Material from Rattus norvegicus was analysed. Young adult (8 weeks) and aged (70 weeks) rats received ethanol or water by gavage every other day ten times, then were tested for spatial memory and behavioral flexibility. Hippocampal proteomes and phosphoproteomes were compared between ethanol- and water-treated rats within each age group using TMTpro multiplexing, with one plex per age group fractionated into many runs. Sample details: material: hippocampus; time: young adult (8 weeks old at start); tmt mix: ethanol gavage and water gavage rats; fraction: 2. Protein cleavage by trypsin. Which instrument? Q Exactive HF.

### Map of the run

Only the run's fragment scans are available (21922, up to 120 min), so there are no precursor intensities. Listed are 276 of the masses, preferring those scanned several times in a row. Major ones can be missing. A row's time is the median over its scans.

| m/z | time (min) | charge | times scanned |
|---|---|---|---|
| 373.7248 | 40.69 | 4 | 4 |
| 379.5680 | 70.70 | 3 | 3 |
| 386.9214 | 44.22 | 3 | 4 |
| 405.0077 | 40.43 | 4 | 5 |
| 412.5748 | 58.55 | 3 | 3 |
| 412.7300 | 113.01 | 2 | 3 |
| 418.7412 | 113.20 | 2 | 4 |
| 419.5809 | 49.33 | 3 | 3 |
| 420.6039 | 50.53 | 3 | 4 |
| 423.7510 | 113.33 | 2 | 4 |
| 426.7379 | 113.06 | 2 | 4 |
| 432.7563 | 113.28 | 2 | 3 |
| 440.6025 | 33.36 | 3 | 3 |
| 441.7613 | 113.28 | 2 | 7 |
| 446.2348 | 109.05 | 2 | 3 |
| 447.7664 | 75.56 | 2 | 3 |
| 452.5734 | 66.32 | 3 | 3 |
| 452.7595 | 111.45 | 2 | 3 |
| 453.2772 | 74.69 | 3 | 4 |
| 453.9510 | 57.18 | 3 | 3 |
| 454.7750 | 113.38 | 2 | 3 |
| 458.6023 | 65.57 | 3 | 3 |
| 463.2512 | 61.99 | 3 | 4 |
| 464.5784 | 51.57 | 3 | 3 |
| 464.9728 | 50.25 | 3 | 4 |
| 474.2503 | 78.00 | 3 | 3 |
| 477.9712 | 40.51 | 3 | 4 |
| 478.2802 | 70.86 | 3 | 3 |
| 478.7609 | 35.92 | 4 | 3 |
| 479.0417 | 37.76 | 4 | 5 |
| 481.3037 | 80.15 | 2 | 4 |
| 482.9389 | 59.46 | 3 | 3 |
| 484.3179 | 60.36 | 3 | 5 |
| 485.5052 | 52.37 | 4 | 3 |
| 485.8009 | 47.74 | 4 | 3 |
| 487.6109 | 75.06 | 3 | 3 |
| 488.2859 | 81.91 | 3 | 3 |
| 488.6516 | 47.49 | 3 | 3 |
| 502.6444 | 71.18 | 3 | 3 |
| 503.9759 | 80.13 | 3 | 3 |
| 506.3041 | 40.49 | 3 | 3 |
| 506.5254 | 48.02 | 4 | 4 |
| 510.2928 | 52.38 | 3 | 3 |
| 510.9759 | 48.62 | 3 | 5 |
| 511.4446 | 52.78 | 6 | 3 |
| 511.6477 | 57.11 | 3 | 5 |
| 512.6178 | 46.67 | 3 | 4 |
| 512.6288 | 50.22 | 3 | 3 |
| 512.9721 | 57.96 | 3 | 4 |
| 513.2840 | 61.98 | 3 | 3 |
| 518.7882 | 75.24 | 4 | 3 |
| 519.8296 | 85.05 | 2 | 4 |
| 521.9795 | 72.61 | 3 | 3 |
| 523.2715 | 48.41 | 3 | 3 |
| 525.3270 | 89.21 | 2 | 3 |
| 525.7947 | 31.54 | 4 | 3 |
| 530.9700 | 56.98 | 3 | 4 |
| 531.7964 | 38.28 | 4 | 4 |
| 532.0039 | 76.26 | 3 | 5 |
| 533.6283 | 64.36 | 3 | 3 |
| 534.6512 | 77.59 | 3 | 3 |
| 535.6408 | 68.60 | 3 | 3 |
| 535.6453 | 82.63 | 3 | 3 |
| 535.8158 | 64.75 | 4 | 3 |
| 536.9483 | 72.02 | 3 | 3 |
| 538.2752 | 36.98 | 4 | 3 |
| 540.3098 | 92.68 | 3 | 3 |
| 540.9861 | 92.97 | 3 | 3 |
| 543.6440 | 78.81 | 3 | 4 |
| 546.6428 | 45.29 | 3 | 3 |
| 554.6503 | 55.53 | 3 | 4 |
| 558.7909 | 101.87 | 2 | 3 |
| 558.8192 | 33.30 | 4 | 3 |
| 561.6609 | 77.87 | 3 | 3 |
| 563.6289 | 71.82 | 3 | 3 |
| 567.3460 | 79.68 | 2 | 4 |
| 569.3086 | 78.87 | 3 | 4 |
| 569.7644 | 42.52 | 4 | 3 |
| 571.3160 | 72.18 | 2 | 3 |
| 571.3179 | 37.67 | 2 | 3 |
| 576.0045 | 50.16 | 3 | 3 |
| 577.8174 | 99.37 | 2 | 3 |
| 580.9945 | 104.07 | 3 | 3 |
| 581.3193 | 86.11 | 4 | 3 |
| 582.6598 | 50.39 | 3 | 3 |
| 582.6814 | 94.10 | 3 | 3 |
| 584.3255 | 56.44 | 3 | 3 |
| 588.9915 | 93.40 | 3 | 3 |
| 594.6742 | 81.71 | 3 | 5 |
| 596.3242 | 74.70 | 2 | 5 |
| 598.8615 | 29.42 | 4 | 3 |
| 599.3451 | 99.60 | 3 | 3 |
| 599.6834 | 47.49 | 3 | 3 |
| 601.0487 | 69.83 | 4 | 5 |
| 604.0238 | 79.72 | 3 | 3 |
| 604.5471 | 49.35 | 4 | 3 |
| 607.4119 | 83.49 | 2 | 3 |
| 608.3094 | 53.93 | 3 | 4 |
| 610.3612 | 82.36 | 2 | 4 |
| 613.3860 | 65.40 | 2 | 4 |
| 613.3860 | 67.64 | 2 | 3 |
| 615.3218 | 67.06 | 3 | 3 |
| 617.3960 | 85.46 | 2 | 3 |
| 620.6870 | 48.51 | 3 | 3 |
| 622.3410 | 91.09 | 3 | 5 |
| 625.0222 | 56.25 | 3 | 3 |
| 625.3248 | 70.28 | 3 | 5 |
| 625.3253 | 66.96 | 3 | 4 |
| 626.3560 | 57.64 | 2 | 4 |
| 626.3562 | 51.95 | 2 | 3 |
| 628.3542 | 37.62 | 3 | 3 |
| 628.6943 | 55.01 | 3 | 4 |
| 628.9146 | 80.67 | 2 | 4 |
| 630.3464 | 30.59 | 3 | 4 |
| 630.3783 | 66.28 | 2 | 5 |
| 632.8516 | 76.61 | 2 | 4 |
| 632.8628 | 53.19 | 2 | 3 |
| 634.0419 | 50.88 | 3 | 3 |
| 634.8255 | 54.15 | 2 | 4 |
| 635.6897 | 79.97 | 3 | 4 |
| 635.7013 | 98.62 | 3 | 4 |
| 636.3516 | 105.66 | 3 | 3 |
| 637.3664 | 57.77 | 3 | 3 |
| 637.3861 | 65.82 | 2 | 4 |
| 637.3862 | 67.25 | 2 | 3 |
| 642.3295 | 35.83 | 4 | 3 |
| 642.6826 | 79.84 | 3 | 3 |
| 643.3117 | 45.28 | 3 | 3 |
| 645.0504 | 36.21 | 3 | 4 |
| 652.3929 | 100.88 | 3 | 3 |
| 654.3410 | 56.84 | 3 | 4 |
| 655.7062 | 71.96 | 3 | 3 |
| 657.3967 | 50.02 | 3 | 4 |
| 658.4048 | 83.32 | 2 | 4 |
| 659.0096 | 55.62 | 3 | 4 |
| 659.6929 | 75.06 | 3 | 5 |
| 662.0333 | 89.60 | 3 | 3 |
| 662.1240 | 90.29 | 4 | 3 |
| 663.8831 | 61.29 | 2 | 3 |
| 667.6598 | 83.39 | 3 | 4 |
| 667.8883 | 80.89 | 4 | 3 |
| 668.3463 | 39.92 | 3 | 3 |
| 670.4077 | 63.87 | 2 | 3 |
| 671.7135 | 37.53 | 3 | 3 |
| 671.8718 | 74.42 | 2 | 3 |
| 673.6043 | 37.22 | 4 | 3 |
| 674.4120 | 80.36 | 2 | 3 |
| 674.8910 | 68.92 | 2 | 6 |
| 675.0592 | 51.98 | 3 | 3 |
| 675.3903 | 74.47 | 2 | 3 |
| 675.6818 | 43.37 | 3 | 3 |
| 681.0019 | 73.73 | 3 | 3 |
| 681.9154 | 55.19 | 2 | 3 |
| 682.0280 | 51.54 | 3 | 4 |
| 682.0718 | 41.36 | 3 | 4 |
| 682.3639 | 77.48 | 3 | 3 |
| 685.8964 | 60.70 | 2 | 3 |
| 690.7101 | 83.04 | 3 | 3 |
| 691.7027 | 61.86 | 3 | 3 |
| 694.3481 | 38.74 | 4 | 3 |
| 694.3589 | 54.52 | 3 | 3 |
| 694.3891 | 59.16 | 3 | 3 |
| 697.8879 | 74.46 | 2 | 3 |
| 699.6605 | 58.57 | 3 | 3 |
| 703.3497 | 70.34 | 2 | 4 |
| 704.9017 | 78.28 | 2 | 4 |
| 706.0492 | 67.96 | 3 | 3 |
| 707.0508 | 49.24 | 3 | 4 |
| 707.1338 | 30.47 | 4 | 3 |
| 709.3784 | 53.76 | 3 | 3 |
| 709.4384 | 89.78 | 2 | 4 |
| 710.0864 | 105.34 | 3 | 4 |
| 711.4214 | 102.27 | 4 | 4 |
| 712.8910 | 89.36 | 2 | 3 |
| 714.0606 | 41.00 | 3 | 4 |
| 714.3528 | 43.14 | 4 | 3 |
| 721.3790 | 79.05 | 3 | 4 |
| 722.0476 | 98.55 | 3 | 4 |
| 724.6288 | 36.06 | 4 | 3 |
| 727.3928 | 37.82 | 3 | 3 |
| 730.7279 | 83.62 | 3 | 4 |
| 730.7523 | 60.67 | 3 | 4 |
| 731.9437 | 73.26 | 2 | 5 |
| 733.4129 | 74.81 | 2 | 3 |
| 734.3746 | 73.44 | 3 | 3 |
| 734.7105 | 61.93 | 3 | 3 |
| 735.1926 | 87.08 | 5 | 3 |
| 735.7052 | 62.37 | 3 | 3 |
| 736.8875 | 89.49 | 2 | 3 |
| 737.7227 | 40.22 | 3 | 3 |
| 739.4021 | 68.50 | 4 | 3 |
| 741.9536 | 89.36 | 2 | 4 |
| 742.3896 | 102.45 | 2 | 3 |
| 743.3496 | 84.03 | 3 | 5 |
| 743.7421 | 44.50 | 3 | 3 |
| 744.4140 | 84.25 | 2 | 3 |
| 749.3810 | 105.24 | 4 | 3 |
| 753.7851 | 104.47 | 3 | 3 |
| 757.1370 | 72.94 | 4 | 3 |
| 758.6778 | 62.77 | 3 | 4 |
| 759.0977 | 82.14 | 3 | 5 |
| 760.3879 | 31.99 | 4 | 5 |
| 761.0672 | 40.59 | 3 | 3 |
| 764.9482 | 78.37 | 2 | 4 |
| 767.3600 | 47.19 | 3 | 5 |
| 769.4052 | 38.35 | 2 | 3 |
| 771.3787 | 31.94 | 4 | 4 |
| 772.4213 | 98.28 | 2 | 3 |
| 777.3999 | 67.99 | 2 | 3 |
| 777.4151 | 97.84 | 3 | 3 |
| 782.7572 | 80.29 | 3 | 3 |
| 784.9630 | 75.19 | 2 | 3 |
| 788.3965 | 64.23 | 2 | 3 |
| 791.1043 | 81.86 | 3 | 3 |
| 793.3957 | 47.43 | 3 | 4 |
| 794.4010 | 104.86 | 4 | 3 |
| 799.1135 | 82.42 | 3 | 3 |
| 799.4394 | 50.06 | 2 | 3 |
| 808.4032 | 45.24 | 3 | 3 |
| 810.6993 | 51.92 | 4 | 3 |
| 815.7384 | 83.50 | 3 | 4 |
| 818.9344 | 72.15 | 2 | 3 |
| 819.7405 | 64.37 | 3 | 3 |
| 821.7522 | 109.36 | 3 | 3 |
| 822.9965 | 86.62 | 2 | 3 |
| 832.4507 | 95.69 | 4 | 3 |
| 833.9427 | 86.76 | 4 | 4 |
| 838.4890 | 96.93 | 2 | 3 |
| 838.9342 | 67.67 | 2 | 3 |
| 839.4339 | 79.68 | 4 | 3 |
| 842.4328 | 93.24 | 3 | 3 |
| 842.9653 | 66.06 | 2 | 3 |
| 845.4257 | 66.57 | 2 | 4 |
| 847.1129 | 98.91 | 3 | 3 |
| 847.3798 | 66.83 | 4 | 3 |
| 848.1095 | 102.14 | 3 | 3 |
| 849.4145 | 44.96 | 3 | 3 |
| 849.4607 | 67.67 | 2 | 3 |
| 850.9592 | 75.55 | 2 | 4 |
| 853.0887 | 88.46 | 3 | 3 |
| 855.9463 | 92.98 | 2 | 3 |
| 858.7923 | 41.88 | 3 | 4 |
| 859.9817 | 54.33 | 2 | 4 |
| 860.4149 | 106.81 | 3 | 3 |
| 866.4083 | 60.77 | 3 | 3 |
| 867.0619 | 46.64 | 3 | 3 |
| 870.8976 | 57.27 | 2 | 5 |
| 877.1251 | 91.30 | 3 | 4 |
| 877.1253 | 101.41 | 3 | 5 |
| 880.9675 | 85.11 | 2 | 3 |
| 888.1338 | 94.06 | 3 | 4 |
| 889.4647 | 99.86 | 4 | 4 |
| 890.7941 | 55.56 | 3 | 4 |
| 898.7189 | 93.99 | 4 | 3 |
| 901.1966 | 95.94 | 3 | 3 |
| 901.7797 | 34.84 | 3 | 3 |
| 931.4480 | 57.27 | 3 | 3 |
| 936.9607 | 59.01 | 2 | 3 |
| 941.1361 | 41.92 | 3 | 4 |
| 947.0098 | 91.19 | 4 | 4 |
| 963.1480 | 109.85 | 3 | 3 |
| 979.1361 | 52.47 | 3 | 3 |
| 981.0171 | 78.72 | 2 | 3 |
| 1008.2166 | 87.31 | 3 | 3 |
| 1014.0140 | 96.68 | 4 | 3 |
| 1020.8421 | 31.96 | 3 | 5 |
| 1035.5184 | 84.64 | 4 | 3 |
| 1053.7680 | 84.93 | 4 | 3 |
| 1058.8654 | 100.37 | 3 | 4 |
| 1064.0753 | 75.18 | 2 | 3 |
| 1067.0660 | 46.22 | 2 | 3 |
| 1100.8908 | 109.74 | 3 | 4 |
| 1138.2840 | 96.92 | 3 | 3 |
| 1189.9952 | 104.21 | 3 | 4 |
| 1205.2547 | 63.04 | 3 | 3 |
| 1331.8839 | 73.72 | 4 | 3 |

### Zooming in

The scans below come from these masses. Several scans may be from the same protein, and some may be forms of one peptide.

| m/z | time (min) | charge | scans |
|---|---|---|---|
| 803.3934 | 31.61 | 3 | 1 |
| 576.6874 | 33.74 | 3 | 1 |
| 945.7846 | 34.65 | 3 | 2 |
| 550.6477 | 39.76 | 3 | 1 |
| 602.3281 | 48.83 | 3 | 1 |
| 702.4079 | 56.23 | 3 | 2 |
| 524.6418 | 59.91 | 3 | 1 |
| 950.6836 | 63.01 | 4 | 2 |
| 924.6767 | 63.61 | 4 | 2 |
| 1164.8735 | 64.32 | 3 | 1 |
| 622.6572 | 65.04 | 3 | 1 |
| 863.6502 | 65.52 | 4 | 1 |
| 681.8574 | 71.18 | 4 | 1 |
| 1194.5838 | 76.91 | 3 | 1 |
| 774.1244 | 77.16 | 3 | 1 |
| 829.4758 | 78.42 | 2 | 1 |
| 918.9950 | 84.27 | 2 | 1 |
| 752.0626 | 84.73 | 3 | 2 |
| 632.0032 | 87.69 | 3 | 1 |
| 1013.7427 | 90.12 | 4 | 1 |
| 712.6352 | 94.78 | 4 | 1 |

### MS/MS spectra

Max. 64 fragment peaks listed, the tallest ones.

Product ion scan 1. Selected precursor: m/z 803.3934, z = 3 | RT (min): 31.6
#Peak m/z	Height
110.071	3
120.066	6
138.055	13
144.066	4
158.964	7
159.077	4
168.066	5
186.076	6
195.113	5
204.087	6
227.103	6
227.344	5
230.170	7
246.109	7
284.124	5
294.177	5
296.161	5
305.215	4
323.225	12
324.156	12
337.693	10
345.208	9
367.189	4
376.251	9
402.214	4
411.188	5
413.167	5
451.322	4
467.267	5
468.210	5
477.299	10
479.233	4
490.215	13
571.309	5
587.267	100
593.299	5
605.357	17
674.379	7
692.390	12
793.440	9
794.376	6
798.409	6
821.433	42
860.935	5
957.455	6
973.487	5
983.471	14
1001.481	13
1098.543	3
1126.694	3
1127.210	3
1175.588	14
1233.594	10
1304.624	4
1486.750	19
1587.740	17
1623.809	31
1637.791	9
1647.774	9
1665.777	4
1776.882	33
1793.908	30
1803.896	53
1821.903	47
Ion assignments: 120.066 -> y1, 490.215 -> y5, 587.267 -> y6, 1175.588 -> y11, 1304.624 -> y12, 1587.740 -> y15, 794.376 -> y15(2+), 376.251 -> b1, 477.299 -> b2, 605.357 -> b3, 692.390 -> b4, 821.433 -> b5, 1233.594 -> b9, 1486.750 -> b11, 1623.809 -> b12, 860.935 -> b13(2+), 1821.903 -> b14, 159.077 -> y2-H2O, 246.109 -> y3-H2O, 674.379 -> b4-H2O, 1803.896 -> b14-H2O, 793.440 -> a5, 1793.908 -> a14, 195.113 -> internal PP, 227.103 -> internal EP, 284.124 -> internal EPG, 296.161 -> internal PTP, 324.156 -> internal PPE, 411.188 -> internal PPES, 413.167 -> internal EPGE, 468.210 -> internal PPESG, 110.071 -> immonium H, 305.215 -> cleaved tag
Assignment: (+304.21)-ATQSEPGEEPRHPTPPESGT
Certainty: 99%
Source protein: Protein phosphatase 1 regulatory subunit 1B (Ppp1r1b, Q6J4I0)

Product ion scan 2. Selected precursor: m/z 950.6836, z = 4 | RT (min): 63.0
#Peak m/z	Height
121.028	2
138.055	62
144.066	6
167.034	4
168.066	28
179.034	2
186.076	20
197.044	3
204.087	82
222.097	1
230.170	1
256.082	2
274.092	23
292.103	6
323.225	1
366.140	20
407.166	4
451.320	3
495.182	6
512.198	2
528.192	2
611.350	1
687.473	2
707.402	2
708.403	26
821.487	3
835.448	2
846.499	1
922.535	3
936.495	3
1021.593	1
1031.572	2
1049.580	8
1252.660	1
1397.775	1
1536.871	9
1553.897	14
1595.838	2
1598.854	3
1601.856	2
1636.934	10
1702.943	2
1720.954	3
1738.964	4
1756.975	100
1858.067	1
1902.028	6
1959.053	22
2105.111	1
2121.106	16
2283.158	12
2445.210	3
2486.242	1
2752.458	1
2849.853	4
Ion assignments: 451.320 -> y1, 611.350 -> y2, 708.403 -> y3, 821.487 -> y4, 922.535 -> y5, 846.499 -> b6, 138.055 -> HexNAc fragment, 144.066 -> HexNAc fragment, 168.066 -> HexNAc-2H2O, 186.076 -> HexNAc-H2O, 204.087 -> HexNAc, 274.092 -> NeuAc-H2O, 292.103 -> NeuAc, 366.140 -> HexHexNAc, 528.192 -> Hex2HexNAc, 1553.897 -> Y0, 1756.975 -> Y1
Assignment: (+304.21)-GGNVTLPC(+57.02)K(+304.21) plus an N-glycan near 2246 Da; its composition is open
Certainty: 90%
Source protein: Hyaluronan and proteoglycan link protein 1 (Hapln1, P03994)

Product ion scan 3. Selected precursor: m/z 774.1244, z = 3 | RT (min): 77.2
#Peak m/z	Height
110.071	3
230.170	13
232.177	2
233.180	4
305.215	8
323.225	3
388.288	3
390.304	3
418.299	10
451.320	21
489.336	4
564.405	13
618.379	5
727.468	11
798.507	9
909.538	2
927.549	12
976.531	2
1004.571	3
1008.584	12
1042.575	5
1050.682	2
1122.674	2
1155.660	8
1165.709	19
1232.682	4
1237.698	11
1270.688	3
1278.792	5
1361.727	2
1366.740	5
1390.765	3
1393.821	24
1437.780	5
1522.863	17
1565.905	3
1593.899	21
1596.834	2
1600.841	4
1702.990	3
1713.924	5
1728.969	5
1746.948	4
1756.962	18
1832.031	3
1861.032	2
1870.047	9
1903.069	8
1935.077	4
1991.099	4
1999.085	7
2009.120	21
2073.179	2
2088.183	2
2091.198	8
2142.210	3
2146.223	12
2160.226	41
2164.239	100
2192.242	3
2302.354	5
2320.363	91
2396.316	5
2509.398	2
Ion assignments: 451.320 -> y1, 564.405 -> y2, 727.468 -> y3, 798.507 -> y4, 927.549 -> y5, 1042.575 -> y6, 1155.660 -> y7, 1270.688 -> y8, 1702.990 -> y9, 1832.031 -> y10, 1903.069 -> y11, 418.299 -> b1, 489.336 -> b2, 618.379 -> b3, 1050.682 -> b4, 1165.709 -> b5, 1278.792 -> b6, 1393.821 -> b7, 1522.863 -> b8, 1593.899 -> b9, 1756.962 -> b10, 1870.047 -> b11, 909.538 -> y5-H2O, 390.304 -> a1, 1565.905 -> a9, 1728.969 -> a10, 2320.363 -> precursor, 305.215 -> cleaved tag
Assignment: (+304.21)-LAEK(+304.21)DLDEAYLK(+304.21)
Certainty: 99%
Source protein: Shisa family member 7 (Shisa7, D3ZPJ0)

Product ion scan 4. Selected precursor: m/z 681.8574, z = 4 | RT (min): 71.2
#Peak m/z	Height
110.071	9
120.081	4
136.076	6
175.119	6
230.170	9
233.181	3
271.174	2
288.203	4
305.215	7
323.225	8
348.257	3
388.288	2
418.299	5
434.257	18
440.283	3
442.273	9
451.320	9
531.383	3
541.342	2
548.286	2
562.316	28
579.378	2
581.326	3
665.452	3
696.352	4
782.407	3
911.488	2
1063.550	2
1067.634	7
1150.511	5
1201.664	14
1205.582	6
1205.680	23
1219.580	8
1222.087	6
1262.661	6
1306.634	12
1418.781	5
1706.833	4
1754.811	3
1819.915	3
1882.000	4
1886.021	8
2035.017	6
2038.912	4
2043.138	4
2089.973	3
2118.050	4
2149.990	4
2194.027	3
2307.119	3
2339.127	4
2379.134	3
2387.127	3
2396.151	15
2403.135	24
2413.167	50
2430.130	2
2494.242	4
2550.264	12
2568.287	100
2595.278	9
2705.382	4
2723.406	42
Ion assignments: no assignments
Assignment: no peptide assigned

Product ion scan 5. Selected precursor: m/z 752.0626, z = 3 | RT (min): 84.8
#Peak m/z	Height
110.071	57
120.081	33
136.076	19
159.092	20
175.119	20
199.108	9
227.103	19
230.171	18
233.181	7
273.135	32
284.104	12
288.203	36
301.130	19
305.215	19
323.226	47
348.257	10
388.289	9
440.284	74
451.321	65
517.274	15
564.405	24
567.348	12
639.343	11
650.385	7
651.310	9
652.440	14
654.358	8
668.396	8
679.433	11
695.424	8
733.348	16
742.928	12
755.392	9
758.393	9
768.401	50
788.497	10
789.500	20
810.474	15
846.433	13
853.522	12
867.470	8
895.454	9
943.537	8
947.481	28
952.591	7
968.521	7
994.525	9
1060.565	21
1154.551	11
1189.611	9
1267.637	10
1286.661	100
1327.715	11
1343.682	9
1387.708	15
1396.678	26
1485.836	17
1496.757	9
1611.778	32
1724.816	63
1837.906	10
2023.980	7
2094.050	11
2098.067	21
Ion assignments: 175.119 -> y1, 288.203 -> y2, 517.274 -> y4, 733.348 -> y6, 846.433 -> y7, 947.481 -> y8, 1060.565 -> y9, 1189.611 -> y10, 1286.661 -> y11, 1387.708 -> y12, 768.401 -> b3, 867.470 -> b4, 968.521 -> b5, 136.076 -> immonium Y, 159.092 -> immonium W, 305.215 -> cleaved tag
Assignment: (+304.21)-NWYVTPEITITDNDLR
Certainty: 99%
Source protein: Apical junction component 1 homolog (Ajm1, D3ZTF0)

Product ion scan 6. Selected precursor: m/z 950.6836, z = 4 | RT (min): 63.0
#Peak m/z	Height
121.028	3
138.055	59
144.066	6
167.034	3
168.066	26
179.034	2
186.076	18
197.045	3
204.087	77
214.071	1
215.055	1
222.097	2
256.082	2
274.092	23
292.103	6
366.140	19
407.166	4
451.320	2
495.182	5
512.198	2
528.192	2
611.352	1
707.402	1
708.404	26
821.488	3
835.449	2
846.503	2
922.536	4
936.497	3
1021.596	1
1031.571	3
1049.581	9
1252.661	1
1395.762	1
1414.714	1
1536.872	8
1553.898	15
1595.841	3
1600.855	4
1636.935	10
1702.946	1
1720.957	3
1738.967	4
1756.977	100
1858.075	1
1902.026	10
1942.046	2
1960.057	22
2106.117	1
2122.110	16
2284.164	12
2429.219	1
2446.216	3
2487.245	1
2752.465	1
Ion assignments: 451.320 -> y1, 611.352 -> y2, 708.404 -> y3, 821.488 -> y4, 922.536 -> y5, 1021.596 -> y6, 846.503 -> b6, 138.055 -> HexNAc fragment, 144.066 -> HexNAc fragment, 168.066 -> HexNAc-2H2O, 186.076 -> HexNAc-H2O, 204.087 -> HexNAc, 274.092 -> NeuAc-H2O, 292.103 -> NeuAc, 366.140 -> HexHexNAc, 528.192 -> Hex2HexNAc, 1553.898 -> Y0, 1756.977 -> Y1, 1960.057 -> Y2, 2122.110 -> Y3, 2284.164 -> Y4, 2446.216 -> Y5
Assignment: (+304.21)-GGNVTLPC(+57.02)K(+304.21), glycosylated (about 2246 Da of glycan, composition uncertain)
Certainty: 90%
Source protein: Hyaluronan and proteoglycan link protein 1 (Hapln1, P03994)

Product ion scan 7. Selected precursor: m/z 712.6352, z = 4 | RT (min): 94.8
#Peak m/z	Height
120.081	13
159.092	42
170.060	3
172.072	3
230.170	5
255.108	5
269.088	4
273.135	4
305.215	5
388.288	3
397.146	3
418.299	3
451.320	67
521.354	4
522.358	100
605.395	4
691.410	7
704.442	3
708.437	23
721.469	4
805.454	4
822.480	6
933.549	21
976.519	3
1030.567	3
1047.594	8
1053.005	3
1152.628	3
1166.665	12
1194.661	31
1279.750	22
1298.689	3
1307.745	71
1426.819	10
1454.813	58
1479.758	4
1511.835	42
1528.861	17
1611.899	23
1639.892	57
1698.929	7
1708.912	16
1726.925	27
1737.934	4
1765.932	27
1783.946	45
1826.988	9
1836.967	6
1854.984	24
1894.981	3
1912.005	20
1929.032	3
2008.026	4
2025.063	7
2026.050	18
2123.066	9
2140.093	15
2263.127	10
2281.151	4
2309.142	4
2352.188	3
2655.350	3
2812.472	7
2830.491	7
Ion assignments: 451.320 -> y1, 522.358 -> y2, 708.437 -> y3, 822.480 -> y4, 418.299 -> b1, 721.469 -> b3, 933.549 -> b5, 1047.594 -> b6, 1194.661 -> b7, 1307.745 -> b8, 1454.813 -> b9, 1511.835 -> b10, 1639.892 -> b11, 1726.925 -> b12, 1783.946 -> b13, 1854.984 -> b14, 1912.005 -> b15, 2026.050 -> b16, 2140.093 -> b17, 691.410 -> y3-NH3, 805.454 -> y4-NH3, 976.519 -> y6-NH3, 704.442 -> b3-NH3, 1030.567 -> b6-NH3, 1708.912 -> b12-H2O, 1765.932 -> b13-H2O, 1836.967 -> b14-H2O, 1894.981 -> b15-NH3, 2008.026 -> b16-H2O, 2123.066 -> b17-NH3, 2309.142 -> b18-NH3, 1166.665 -> a7, 1279.750 -> a8, 1426.819 -> a9, 1611.899 -> a11, 1698.929 -> a12, 1826.988 -> a14, 172.072 -> internal GN, 120.081 -> immonium F, 159.092 -> immonium W, 305.215 -> cleaved tag
Assignment: (+304.21)-LFRPDNFIFGQSGAGNNWAK(+304.21)
Certainty: 99%
Source protein: Tubulin beta-3 chain (Tubb3, Q4QRB4)

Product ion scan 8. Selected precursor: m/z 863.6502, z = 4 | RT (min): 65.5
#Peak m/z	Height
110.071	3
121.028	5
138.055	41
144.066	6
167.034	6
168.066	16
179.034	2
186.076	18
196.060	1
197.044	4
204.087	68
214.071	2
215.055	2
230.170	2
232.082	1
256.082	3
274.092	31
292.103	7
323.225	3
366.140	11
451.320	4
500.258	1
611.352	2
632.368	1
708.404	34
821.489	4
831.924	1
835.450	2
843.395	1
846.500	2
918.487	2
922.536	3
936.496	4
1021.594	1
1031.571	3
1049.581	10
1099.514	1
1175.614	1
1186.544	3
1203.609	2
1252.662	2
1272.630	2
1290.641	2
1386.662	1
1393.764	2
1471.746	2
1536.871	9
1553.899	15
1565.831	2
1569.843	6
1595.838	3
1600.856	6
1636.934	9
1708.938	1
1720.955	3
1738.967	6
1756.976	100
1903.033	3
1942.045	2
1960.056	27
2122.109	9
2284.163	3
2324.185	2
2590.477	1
Ion assignments: 451.320 -> y1, 611.352 -> y2, 708.404 -> y3, 821.489 -> y4, 922.536 -> y5, 632.368 -> b4, 846.500 -> b6, 138.055 -> HexNAc fragment, 144.066 -> HexNAc fragment, 168.066 -> HexNAc-2H2O, 186.076 -> HexNAc-H2O, 204.087 -> HexNAc, 274.092 -> NeuAc-H2O, 292.103 -> NeuAc, 366.140 -> HexHexNAc, 1553.899 -> Y0, 1756.976 -> Y1, 1903.033 -> Y1+Fuc, 1960.056 -> Y2, 2122.109 -> Y3, 2284.163 -> Y4
Assignment: (+304.21)-GGN(+1897.68)VTLPC(+57.02)K(+304.21)
Certainty: 90%
Source protein: Hyaluronan and proteoglycan link protein 1 (Hapln1, P03994)

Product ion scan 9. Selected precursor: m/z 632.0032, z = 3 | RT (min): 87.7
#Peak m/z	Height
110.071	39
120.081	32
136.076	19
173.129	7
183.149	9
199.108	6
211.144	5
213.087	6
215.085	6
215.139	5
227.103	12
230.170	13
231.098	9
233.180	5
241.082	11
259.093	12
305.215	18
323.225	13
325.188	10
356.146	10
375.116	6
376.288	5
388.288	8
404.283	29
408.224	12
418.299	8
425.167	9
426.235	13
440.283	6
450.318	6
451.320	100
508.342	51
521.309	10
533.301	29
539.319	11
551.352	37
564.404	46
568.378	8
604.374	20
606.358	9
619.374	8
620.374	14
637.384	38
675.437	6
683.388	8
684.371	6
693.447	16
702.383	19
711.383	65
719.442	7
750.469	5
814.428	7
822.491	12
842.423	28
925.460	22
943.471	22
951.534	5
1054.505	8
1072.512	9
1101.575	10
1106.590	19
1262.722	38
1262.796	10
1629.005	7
Ion assignments: 451.320 -> y1, 564.404 -> y2, 693.447 -> y3, 822.491 -> y4, 951.534 -> y5, 404.283 -> b1, 551.352 -> b2, 711.383 -> b3, 842.423 -> b4, 943.471 -> b5, 1072.512 -> b6, 675.437 -> y3-H2O, 925.460 -> b5-H2O, 1054.505 -> b6-H2O, 376.288 -> a1, 683.388 -> a3, 814.428 -> a4, 213.087 -> internal TE-H2O, 231.098 -> internal TE, 241.082 -> internal EE-H2O, 259.093 -> internal EE, 120.081 -> immonium F, 305.215 -> cleaved tag
Assignment: (+304.21)-VFC(+57.02)MTEEELK(+304.21)
Certainty: 99%
Source protein: Actin-histidine N-methyltransferase (Setd3, G3V6U9)

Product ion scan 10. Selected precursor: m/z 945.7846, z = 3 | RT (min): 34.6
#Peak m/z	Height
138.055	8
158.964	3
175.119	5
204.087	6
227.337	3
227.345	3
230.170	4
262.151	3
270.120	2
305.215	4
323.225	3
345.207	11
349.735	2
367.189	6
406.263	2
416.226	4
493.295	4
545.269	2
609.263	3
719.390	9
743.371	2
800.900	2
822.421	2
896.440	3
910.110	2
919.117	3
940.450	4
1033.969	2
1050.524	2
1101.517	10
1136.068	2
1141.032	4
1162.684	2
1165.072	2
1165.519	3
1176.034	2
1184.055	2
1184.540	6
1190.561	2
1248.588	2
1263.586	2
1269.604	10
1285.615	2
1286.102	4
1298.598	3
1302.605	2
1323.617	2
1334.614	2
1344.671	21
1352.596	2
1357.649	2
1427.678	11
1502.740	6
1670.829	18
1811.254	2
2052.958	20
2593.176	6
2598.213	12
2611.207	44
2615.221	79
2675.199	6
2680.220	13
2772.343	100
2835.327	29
Ion assignments: 175.119 -> y1, 262.151 -> y2, 609.263 -> y5, 1165.519 -> y11, 406.263 -> b1, 493.295 -> b2, 719.390 -> b4, 1344.671 -> b9, 1502.740 -> b11, 1670.829 -> b13, 416.226 -> y4-CH4SO, 545.269 -> y5-CH4SO, 1101.517 -> y11-CH4SO, 1269.604 -> y13-CH4SO, 1427.678 -> y15-CH4SO, 2052.958 -> y20-CH4SO, 2835.327 -> precursor, 305.215 -> cleaved tag
Assignment: (+304.21)-TSPEPQREDASPAPGTTAEEAM(+15.99)SR
Certainty: 90%
Source protein: Large proline-rich protein BAG6 (Bag6, Q6MG49)

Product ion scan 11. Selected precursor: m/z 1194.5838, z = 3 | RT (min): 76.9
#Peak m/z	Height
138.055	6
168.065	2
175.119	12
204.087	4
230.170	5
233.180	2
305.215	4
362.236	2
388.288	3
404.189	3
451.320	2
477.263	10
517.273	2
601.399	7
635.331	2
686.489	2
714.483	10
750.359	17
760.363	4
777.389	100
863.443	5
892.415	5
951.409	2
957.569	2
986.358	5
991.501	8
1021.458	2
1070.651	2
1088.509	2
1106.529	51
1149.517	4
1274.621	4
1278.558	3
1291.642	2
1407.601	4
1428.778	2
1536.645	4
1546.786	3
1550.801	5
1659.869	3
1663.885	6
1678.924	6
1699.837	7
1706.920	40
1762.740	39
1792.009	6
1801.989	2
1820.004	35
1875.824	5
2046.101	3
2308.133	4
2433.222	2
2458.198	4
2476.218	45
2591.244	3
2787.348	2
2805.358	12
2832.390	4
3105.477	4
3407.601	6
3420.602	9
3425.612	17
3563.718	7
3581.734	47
Ion assignments: 175.119 -> y1, 404.189 -> y3, 517.273 -> y4, 777.389 -> y6, 892.415 -> y7, 1021.458 -> y8, 1149.517 -> y9, 1278.558 -> y10, 1407.601 -> y11, 1536.645 -> y12, 1762.740 -> y14, 1875.824 -> y15, 2308.133 -> y16, 2476.218 -> y18, 2591.244 -> y19, 2832.390 -> y21, 3105.477 -> y24, 362.236 -> b1, 477.263 -> b2, 635.331 -> b4, 750.359 -> b5, 863.443 -> b6, 991.501 -> b7, 1106.529 -> b8, 1274.621 -> b10, 1706.920 -> b11, 1820.004 -> b12, 2046.101 -> b14, 2433.222 -> b17, 2805.358 -> b20, 3407.601 -> b25, 760.363 -> y6-NH3, 2458.198 -> y18-H2O, 1088.509 -> b8-H2O, 1801.989 -> b12-H2O, 2787.348 -> b20-H2O, 1678.924 -> a11, 1792.009 -> a12, 3581.734 -> precursor, 601.399 -> internal PAK(+304.21), 714.483 -> internal PAK(+304.21)I, 305.215 -> cleaved tag
Assignment: (+304.21)-GDGTDLQDPAK(+304.21)IPEEEEQEDPYLNDR
Certainty: 99%
Source protein: Fibulin-1 (Fbln1, D3ZQ25)

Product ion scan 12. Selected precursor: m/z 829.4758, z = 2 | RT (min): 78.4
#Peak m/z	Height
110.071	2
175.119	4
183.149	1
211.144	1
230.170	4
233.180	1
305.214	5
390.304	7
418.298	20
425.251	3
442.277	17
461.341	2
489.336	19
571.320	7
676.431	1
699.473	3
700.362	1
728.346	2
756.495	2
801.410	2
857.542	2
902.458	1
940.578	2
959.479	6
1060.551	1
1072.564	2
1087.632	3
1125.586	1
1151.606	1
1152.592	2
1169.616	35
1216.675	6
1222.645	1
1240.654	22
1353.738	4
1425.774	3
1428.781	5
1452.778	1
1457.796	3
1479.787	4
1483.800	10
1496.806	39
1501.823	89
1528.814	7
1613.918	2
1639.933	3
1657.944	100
Ion assignments: 175.119 -> y1, 442.277 -> y4, 571.320 -> y5, 700.362 -> y6, 801.410 -> y7, 902.458 -> y8, 959.479 -> y9, 1072.564 -> y10, 1169.616 -> y11, 1240.654 -> y12, 418.298 -> b1, 489.336 -> b2, 699.473 -> b4, 756.495 -> b5, 857.542 -> b6, 1087.632 -> b8, 1216.675 -> b9, 425.251 -> y4-NH3, 1151.606 -> y11-H2O, 1152.592 -> y11-NH3, 1222.645 -> y12-H2O, 940.578 -> b7-H2O, 390.304 -> a1, 461.341 -> a2, 1657.944 -> precursor, 305.214 -> cleaved tag
Assignment: (+304.21)-LAPLGTTEEPLGR
Certainty: 99%
Source protein: Arf-GAP with GTPase, ANK repeat and PH domain-containing protein 2 (Agap2, Q8CGU4)

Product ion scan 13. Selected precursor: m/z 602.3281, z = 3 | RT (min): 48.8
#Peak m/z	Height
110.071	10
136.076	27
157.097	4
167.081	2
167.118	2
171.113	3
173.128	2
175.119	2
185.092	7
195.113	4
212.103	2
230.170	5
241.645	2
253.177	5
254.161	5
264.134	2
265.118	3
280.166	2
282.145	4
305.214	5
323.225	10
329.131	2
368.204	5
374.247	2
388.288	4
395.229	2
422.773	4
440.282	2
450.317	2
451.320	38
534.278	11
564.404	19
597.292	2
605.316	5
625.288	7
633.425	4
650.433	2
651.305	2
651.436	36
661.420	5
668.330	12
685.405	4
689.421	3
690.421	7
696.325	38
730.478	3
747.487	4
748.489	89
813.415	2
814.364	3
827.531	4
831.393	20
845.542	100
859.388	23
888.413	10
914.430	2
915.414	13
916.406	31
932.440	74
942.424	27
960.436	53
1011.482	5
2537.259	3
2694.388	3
Ion assignments: 451.320 -> y1, 564.404 -> y2, 651.436 -> y3, 748.489 -> y4, 845.542 -> y5, 254.161 -> b2, 368.204 -> b3, 625.288 -> b5, 696.325 -> b6, 859.388 -> b7, 960.436 -> b8, 633.425 -> y3-H2O, 730.478 -> y4-H2O, 827.531 -> y5-H2O, 942.424 -> b8-H2O, 597.292 -> a5, 668.330 -> a6, 831.393 -> a7, 932.440 -> a8, 157.097 -> internal PS-CO, 167.081 -> internal PS-H2O, 167.118 -> internal PP-CO, 185.092 -> internal PS, 195.113 -> internal PP, 212.103 -> internal PN, 264.134 -> internal PPS-H2O, 265.118 -> internal YT, 282.145 -> internal PPS, 395.229 -> internal PPSL, 136.076 -> immonium Y, 305.214 -> cleaved tag
Assignment: RPNPC(+57.02)AYTPPSLK(+304.21)
Certainty: 99%
Source protein: Protein phosphatase 1 regulatory subunit 1B (Ppp1r1b, Q6J4I0)

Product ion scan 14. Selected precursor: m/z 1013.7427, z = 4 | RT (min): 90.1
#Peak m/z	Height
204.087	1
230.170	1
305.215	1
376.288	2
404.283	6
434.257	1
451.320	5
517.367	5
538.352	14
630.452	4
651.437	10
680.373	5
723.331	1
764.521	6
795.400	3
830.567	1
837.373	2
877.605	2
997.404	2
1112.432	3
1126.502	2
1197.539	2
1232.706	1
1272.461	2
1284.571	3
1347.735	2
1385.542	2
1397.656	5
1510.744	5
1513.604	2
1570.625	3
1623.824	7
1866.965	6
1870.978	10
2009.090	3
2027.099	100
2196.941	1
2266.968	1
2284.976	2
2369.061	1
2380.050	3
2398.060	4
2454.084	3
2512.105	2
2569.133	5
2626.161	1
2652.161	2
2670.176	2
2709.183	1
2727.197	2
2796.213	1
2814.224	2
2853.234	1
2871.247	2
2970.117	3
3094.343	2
Ion assignments: 451.320 -> y1, 538.352 -> y2, 651.437 -> y3, 764.521 -> y4, 877.605 -> y5, 434.257 -> b1, 723.331 -> b3, 837.373 -> b4, 997.404 -> b5, 1112.432 -> b6, 1272.461 -> b7, 1385.542 -> b8, 1513.604 -> b9, 1570.625 -> b10, 2196.941 -> b15, 2454.084 -> b18, 1284.571 -> b20(2+), 2266.968 -> b16-NH3, 2380.050 -> b17-NH3, 2652.161 -> b21-NH3, 2709.183 -> b22-NH3, 2796.213 -> b23-NH3, 2853.234 -> b24-NH3, 305.215 -> cleaved tag
Assignment: (+304.21)-EC(+57.02)ENC(+57.02)DC(+57.02)LQGFQLTHSLGGGTGSGM(+15.99)GTLLISK(+304.21)
Certainty: 99%
Source protein: Tubulin beta-3 chain (Tubb3, Q4QRB4)

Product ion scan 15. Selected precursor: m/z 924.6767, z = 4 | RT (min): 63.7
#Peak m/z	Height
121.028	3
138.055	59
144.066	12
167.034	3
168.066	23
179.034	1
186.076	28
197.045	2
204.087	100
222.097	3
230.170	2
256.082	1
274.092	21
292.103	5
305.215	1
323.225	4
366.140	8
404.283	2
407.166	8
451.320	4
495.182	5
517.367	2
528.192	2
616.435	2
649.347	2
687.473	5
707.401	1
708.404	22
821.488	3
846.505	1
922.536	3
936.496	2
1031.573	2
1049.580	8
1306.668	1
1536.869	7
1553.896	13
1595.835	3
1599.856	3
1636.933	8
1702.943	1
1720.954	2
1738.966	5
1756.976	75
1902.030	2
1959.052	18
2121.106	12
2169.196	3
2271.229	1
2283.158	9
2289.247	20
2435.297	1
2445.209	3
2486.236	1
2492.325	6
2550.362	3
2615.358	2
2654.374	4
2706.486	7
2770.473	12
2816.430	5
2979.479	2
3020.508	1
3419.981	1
Ion assignments: 451.320 -> y1, 708.404 -> y3, 821.488 -> y4, 922.536 -> y5, 846.505 -> b6, 138.055 -> HexNAc fragment, 144.066 -> HexNAc fragment, 168.066 -> HexNAc-2H2O, 186.076 -> HexNAc-H2O, 204.087 -> HexNAc, 274.092 -> NeuAc-H2O, 292.103 -> NeuAc, 366.140 -> HexHexNAc, 528.192 -> Hex2HexNAc, 1553.896 -> Y0, 1756.976 -> Y1, 305.215 -> cleaved tag
Assignment: (+304.21)-GGNVTLPC(+57.02)K(+304.21) with an N-glycan of about 2142 Da, composition not settled
Certainty: 90%
Source protein: Hyaluronan and proteoglycan link protein 1 (Hapln1, P03994)

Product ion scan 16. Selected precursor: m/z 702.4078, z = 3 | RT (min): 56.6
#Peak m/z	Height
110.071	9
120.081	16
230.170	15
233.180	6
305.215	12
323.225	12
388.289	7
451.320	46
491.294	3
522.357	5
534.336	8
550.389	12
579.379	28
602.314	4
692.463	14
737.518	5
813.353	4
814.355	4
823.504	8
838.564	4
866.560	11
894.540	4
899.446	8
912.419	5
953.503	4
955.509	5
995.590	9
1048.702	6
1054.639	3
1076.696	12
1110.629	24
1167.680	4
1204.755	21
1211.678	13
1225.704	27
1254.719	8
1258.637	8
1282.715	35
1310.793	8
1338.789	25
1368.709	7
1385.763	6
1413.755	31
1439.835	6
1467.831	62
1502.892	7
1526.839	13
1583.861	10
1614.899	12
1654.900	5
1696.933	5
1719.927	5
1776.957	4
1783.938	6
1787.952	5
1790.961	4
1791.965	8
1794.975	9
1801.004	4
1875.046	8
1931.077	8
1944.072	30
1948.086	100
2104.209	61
Ion assignments: 451.320 -> y1, 522.357 -> y2, 579.379 -> y3, 692.463 -> y4, 823.504 -> y5, 894.540 -> y6, 1368.709 -> y10, 737.518 -> b1, 866.560 -> b2, 1110.629 -> b4, 1211.678 -> b5, 1282.715 -> b6, 1413.755 -> b7, 1526.839 -> b8, 1583.861 -> b9, 1654.900 -> b10, 838.564 -> a2, 1254.719 -> a6, 1385.763 -> a7, 305.215 -> cleaved tag
Assignment: (+304.21)-K(+304.21)EEDTAMLGAK(+304.21)
Certainty: 98%
Source protein: Ciliary rootlet coiled-coil, rootletin family member 2 (Crocc2, A0A8I6ABS7)

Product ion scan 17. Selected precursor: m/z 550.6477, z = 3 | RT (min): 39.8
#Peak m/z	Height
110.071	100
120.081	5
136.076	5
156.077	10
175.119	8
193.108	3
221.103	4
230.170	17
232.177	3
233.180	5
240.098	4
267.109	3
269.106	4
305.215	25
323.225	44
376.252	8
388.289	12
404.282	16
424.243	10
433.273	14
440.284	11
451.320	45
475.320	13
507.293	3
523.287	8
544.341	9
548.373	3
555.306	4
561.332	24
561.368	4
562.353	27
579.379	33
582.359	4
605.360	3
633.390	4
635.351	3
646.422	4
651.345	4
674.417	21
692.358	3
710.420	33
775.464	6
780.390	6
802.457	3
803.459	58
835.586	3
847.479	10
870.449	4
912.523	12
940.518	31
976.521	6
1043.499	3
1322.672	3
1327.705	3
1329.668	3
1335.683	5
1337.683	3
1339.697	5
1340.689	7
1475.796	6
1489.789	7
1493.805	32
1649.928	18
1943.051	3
Ion assignments: 451.320 -> y1, 579.379 -> y2, 710.420 -> y3, 847.479 -> y4, 424.243 -> y4(2+), 976.521 -> y5, 433.273 -> b1, 561.332 -> b2, 674.417 -> b3, 803.459 -> b4, 940.518 -> b5, 561.368 -> y2-H2O, 562.353 -> y2-NH3, 646.422 -> a3, 775.464 -> a4, 912.523 -> a5, 1649.928 -> precursor, 267.109 -> internal EH, 269.106 -> internal HM, 110.071 -> immonium H, 305.215 -> cleaved tag
Assignment: (+304.21)-QQLEHMQK(+304.21)
Certainty: 99%
Source protein: Ciliary rootlet coiled-coil, rootletin family member 2 (Crocc2, A0A8I6ABS7)

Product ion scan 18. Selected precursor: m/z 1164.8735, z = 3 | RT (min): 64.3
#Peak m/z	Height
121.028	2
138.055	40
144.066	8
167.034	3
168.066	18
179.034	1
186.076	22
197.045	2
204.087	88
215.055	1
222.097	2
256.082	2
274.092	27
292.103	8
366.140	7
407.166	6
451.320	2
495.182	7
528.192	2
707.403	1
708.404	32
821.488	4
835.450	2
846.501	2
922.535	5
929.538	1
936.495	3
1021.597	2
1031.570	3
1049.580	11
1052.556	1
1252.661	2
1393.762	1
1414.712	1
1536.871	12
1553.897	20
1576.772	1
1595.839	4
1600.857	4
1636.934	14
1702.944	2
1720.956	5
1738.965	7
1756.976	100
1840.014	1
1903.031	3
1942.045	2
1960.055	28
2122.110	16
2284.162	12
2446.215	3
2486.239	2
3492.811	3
Ion assignments: 451.320 -> y1, 708.404 -> y3, 821.488 -> y4, 922.535 -> y5, 1021.597 -> y6, 846.501 -> b6, 138.055 -> HexNAc fragment, 144.066 -> HexNAc fragment, 168.066 -> HexNAc-2H2O, 186.076 -> HexNAc-H2O, 204.087 -> HexNAc, 274.092 -> NeuAc-H2O, 292.103 -> NeuAc, 366.140 -> HexHexNAc, 528.192 -> Hex2HexNAc, 1553.897 -> Y0, 1756.976 -> Y1, 1903.031 -> Y1+Fuc, 1960.055 -> Y2, 2122.110 -> Y3, 2284.162 -> Y4, 2446.215 -> Y5
Assignment: (+304.21)-GGN(+1938.71)VTLPC(+57.02)K(+304.21)
Certainty: 90%
Source protein: Hyaluronan and proteoglycan link protein 1 (Hapln1, P03994)

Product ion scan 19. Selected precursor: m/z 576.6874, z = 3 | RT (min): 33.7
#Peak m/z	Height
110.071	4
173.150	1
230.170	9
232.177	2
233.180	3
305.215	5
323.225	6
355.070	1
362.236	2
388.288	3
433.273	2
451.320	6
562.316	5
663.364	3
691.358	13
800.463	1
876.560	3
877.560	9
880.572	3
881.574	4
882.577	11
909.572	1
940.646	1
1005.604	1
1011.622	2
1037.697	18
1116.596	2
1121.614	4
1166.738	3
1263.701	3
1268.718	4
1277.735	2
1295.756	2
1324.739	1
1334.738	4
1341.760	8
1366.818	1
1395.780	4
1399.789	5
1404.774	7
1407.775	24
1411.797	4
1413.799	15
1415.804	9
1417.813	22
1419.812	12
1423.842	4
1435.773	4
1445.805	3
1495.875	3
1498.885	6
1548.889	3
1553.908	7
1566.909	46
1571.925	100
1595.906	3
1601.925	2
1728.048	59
Ion assignments: 451.320 -> y1, 940.646 -> y3, 1037.697 -> y4, 1166.738 -> y5, 1366.818 -> y7, 362.236 -> b1, 433.273 -> b2, 562.316 -> b3, 691.358 -> b4, 1277.735 -> b7, 663.364 -> a4, 1728.048 -> precursor, 305.215 -> cleaved tag
Assignment: (+304.21)-GAEEPGK(+304.21)K(+304.21)
Certainty: 90%
Source protein: Arf-GAP with GTPase, ANK repeat and PH domain-containing protein 2 (Agap2, Q8CGU4)

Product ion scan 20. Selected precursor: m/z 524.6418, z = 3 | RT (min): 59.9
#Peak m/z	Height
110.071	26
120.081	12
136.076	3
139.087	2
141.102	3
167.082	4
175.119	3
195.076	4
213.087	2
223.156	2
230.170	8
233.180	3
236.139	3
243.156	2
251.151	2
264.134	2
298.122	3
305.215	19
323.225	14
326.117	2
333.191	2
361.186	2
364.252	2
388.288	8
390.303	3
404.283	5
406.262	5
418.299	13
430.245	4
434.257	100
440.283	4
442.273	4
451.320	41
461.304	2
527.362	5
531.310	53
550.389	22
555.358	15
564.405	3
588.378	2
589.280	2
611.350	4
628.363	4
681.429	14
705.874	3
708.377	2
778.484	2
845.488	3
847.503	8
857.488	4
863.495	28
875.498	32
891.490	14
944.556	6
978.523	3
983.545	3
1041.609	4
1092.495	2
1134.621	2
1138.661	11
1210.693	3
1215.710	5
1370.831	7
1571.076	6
Ion assignments: 451.320 -> y1, 550.389 -> y2, 681.429 -> y3, 778.484 -> y4, 847.503 -> y5, 944.556 -> y6, 1041.609 -> y7, 1138.661 -> y8, 434.257 -> b1, 531.310 -> b2, 628.363 -> b3, 891.490 -> b6, 406.262 -> a1, 863.495 -> a6, 139.087 -> internal PS(-18.01)-CO, 167.082 -> internal PS(-18.01), 264.134 -> internal PPS(-18.01), 298.122 -> internal S(-18.01)PM, 361.186 -> internal PPPS(-18.01), 589.280 -> internal PPPS(-18.01)PM, 305.215 -> cleaved tag
Assignment: (+304.21)-EPPPS(-18.01)PMVK(+304.21)
Certainty: 90%
Source protein: Arf-GAP with GTPase, ANK repeat and PH domain-containing protein 2 (Agap2, Q8CGU4)

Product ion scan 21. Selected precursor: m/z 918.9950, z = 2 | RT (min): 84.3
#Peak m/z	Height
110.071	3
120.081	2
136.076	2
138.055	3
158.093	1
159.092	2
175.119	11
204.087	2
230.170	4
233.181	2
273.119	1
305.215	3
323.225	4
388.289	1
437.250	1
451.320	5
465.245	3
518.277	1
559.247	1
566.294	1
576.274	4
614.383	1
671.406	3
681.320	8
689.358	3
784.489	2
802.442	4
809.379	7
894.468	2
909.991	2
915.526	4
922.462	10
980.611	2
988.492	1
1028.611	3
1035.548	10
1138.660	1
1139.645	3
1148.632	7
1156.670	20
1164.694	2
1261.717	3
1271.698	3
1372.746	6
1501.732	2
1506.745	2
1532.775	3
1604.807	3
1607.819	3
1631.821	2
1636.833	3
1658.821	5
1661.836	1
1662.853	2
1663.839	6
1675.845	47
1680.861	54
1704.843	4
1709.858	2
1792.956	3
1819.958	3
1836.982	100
Ion assignments: 175.119 -> y1, 576.274 -> y5, 689.358 -> y6, 802.442 -> y7, 915.526 -> y8, 1028.611 -> y9, 1156.670 -> y10, 1271.698 -> y11, 1372.746 -> y12, 465.245 -> b1, 566.294 -> b2, 681.320 -> b3, 809.379 -> b4, 922.462 -> b5, 1035.548 -> b6, 1148.632 -> b7, 1261.717 -> b8, 158.093 -> y1-NH3, 273.119 -> y2-NH3, 559.247 -> y5-NH3, 1138.660 -> y10-H2O, 1139.645 -> y10-NH3, 437.250 -> a1, 894.468 -> a5, 909.991 -> precursor-H2O(2+), 1836.982 -> precursor, 305.215 -> cleaved tag
Assignment: (+304.21)-C(+57.02)TDQLLLLGQTDR
Certainty: 99%
Source protein: WD repeat domain 11 (Wdr11, A0A8I6ACB1)

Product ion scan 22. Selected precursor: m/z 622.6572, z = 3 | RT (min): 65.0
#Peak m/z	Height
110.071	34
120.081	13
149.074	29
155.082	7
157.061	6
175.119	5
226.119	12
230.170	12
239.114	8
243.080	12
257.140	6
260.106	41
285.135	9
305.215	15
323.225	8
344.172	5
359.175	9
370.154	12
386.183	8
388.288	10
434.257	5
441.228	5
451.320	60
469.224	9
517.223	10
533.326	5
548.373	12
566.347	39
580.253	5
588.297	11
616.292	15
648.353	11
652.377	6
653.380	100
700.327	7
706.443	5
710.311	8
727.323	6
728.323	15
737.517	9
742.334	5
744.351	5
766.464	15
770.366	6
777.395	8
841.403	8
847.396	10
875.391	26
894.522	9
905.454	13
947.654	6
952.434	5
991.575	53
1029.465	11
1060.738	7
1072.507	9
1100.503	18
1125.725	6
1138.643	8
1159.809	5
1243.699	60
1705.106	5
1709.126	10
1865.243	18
Ion assignments: 451.320 -> y1, 566.347 -> y2, 653.380 -> y3, 766.464 -> y4, 894.522 -> y6, 991.575 -> y7, 1138.643 -> y8, 260.106 -> b2, 359.175 -> b3, 728.323 -> b6, 875.391 -> b7, 1029.465 -> b9, 1100.503 -> b10, 243.080 -> b2-NH3, 710.311 -> b6-H2O, 700.327 -> a6, 847.396 -> a7, 1072.507 -> a10, 155.082 -> internal PG, 226.119 -> internal PGA, 239.114 -> internal TH, 257.140 -> internal HF-CO, 285.135 -> internal HF, 370.154 -> internal MTH, 386.183 -> internal THF, 469.224 -> internal VMTH, 517.223 -> internal MTHF, 110.071 -> immonium H, 120.081 -> immonium F, 305.215 -> cleaved tag
Assignment: MQVMTHFPGAISDK(+304.21)
Certainty: 99%
Source protein: D-beta-hydroxybutyrate dehydrogenase, mitochondrial (Bdh1, P29147)

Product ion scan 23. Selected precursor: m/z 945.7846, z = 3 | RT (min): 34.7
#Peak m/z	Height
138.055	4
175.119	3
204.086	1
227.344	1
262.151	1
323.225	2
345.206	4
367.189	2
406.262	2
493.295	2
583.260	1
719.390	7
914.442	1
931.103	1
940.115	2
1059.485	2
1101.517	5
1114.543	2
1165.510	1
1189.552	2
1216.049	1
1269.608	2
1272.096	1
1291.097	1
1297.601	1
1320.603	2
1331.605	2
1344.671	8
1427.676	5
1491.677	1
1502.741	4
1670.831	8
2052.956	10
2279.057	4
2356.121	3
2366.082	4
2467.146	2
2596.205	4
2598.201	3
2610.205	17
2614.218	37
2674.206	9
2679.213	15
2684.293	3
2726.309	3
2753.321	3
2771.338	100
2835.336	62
Same precursor as scan 10 and at about the same time. Recurring here: scan 10's b2, b4, b9, b11, b13, y1, y2 and y11.
Ion assignments: 175.119 -> y1, 262.151 -> y2, 1165.510 -> y11, 583.260 -> y11(2+), 1491.677 -> y15, 406.262 -> b1, 493.295 -> b2, 719.390 -> b4, 1344.671 -> b9, 1502.741 -> b11, 1670.831 -> b13, 2356.121 -> b20, 1101.517 -> y11-CH4SO, 1269.608 -> y13-CH4SO, 1427.676 -> y15-CH4SO, 2052.956 -> y20-CH4SO, 2279.057 -> y22-CH4SO, 2366.082 -> y23-CH4SO, 940.115 -> precursor-NH3(3+), 2835.336 -> precursor
Assignment: (+304.21)-TSPEPQREDASPAPGTTAEEAM(+15.99)SR
Certainty: 90%
Source protein: Large proline-rich protein BAG6 (Bag6, Q6MG49)

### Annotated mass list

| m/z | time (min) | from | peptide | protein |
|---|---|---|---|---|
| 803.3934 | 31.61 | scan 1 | (+304.21)-ATQSEPGEEPRHPTPPESGT | Ppp1r1b |
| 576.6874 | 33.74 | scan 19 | (+304.21)-GAEEPGK(+304.21)K(+304.21) | Agap2 |
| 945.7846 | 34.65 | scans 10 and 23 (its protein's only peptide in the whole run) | (+304.21)-TSPEPQREDASPAPGTTAEEAM(+15.99)SR | Bag6 (rests on one peptide) |
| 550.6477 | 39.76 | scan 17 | (+304.21)-QQLEHMQK(+304.21) | Crocc2 |
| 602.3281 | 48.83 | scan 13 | RPNPC(+57.02)AYTPPSLK(+304.21) | Ppp1r1b |
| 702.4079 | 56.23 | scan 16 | (+304.21)-K(+304.21)EEDTAMLGAK(+304.21) | Crocc2 |
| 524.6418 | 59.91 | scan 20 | (+304.21)-EPPPS(-18.01)PMVK(+304.21) | Agap2 |
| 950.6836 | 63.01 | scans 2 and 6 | (+304.21)-GGNVTLPC(+57.02)K(+304.21), glycosylated (about 2246 Da of glycan, composition uncertain) | Hapln1 |
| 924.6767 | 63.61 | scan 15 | (+304.21)-GGNVTLPC(+57.02)K(+304.21) with an N-glycan of about 2142 Da, composition not settled | Hapln1 |
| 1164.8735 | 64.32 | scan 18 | (+304.21)-GGN(+1938.71)VTLPC(+57.02)K(+304.21) | Hapln1 |
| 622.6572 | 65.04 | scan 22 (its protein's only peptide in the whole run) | MQVMTHFPGAISDK(+304.21) | Bdh1 (rests on one peptide) |
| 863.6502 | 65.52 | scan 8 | (+304.21)-GGN(+1897.68)VTLPC(+57.02)K(+304.21) | Hapln1 |
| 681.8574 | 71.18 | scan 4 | no label | - |
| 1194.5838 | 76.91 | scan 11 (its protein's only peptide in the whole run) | (+304.21)-GDGTDLQDPAK(+304.21)IPEEEEQEDPYLNDR | Fbln1 (rests on one peptide) |
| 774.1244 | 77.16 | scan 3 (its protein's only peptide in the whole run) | (+304.21)-LAEK(+304.21)DLDEAYLK(+304.21) | Shisa7 (rests on one peptide) |
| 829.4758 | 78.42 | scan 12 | (+304.21)-LAPLGTTEEPLGR | Agap2 |
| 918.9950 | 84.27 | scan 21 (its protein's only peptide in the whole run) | (+304.21)-C(+57.02)TDQLLLLGQTDR | Wdr11 (rests on one peptide) |
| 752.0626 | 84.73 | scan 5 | (+304.21)-NWYVTPEITITDNDLR | Ajm1 |
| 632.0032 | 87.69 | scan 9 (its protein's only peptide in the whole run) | (+304.21)-VFC(+57.02)MTEEELK(+304.21) | Setd3 (rests on one peptide) |
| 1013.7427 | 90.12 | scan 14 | (+304.21)-EC(+57.02)ENC(+57.02)DC(+57.02)LQGFQLTHSLGGGTGSGM(+15.99)GTLLISK(+304.21) | Tubb3 |
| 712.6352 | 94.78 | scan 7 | (+304.21)-LFRPDNFIFGQSGAGNNWAK(+304.21) | Tubb3 |

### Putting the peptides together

- Scans 1 and 13: 2 peptides of Protein phosphatase 1 regulatory subunit 1B (Ppp1r1b, Q6J4I0). These scans cover residues 68-80 and 186-205 of its 205 residues.
- Scans 7 and 14: 2 peptides of Tubulin beta-3 chain (Tubb3, Q4QRB4). These scans cover residues 84-103 and 123-154 of its 450 residues.
- Scans 12, 19 and 20: 3 peptides of Arf-GAP with GTPase, ANK repeat and PH domain-containing protein 2 (Agap2, Q8CGU4). These scans cover residues 57-64, 817-825 and 1038-1050 of its 1186 residues.
- Scans 16 and 17: 2 peptides of Ciliary rootlet coiled-coil, rootletin family member 2 (Crocc2, A0A8I6ABS7). These scans cover residues 175-182 and 1586-1596 of its 1704 residues.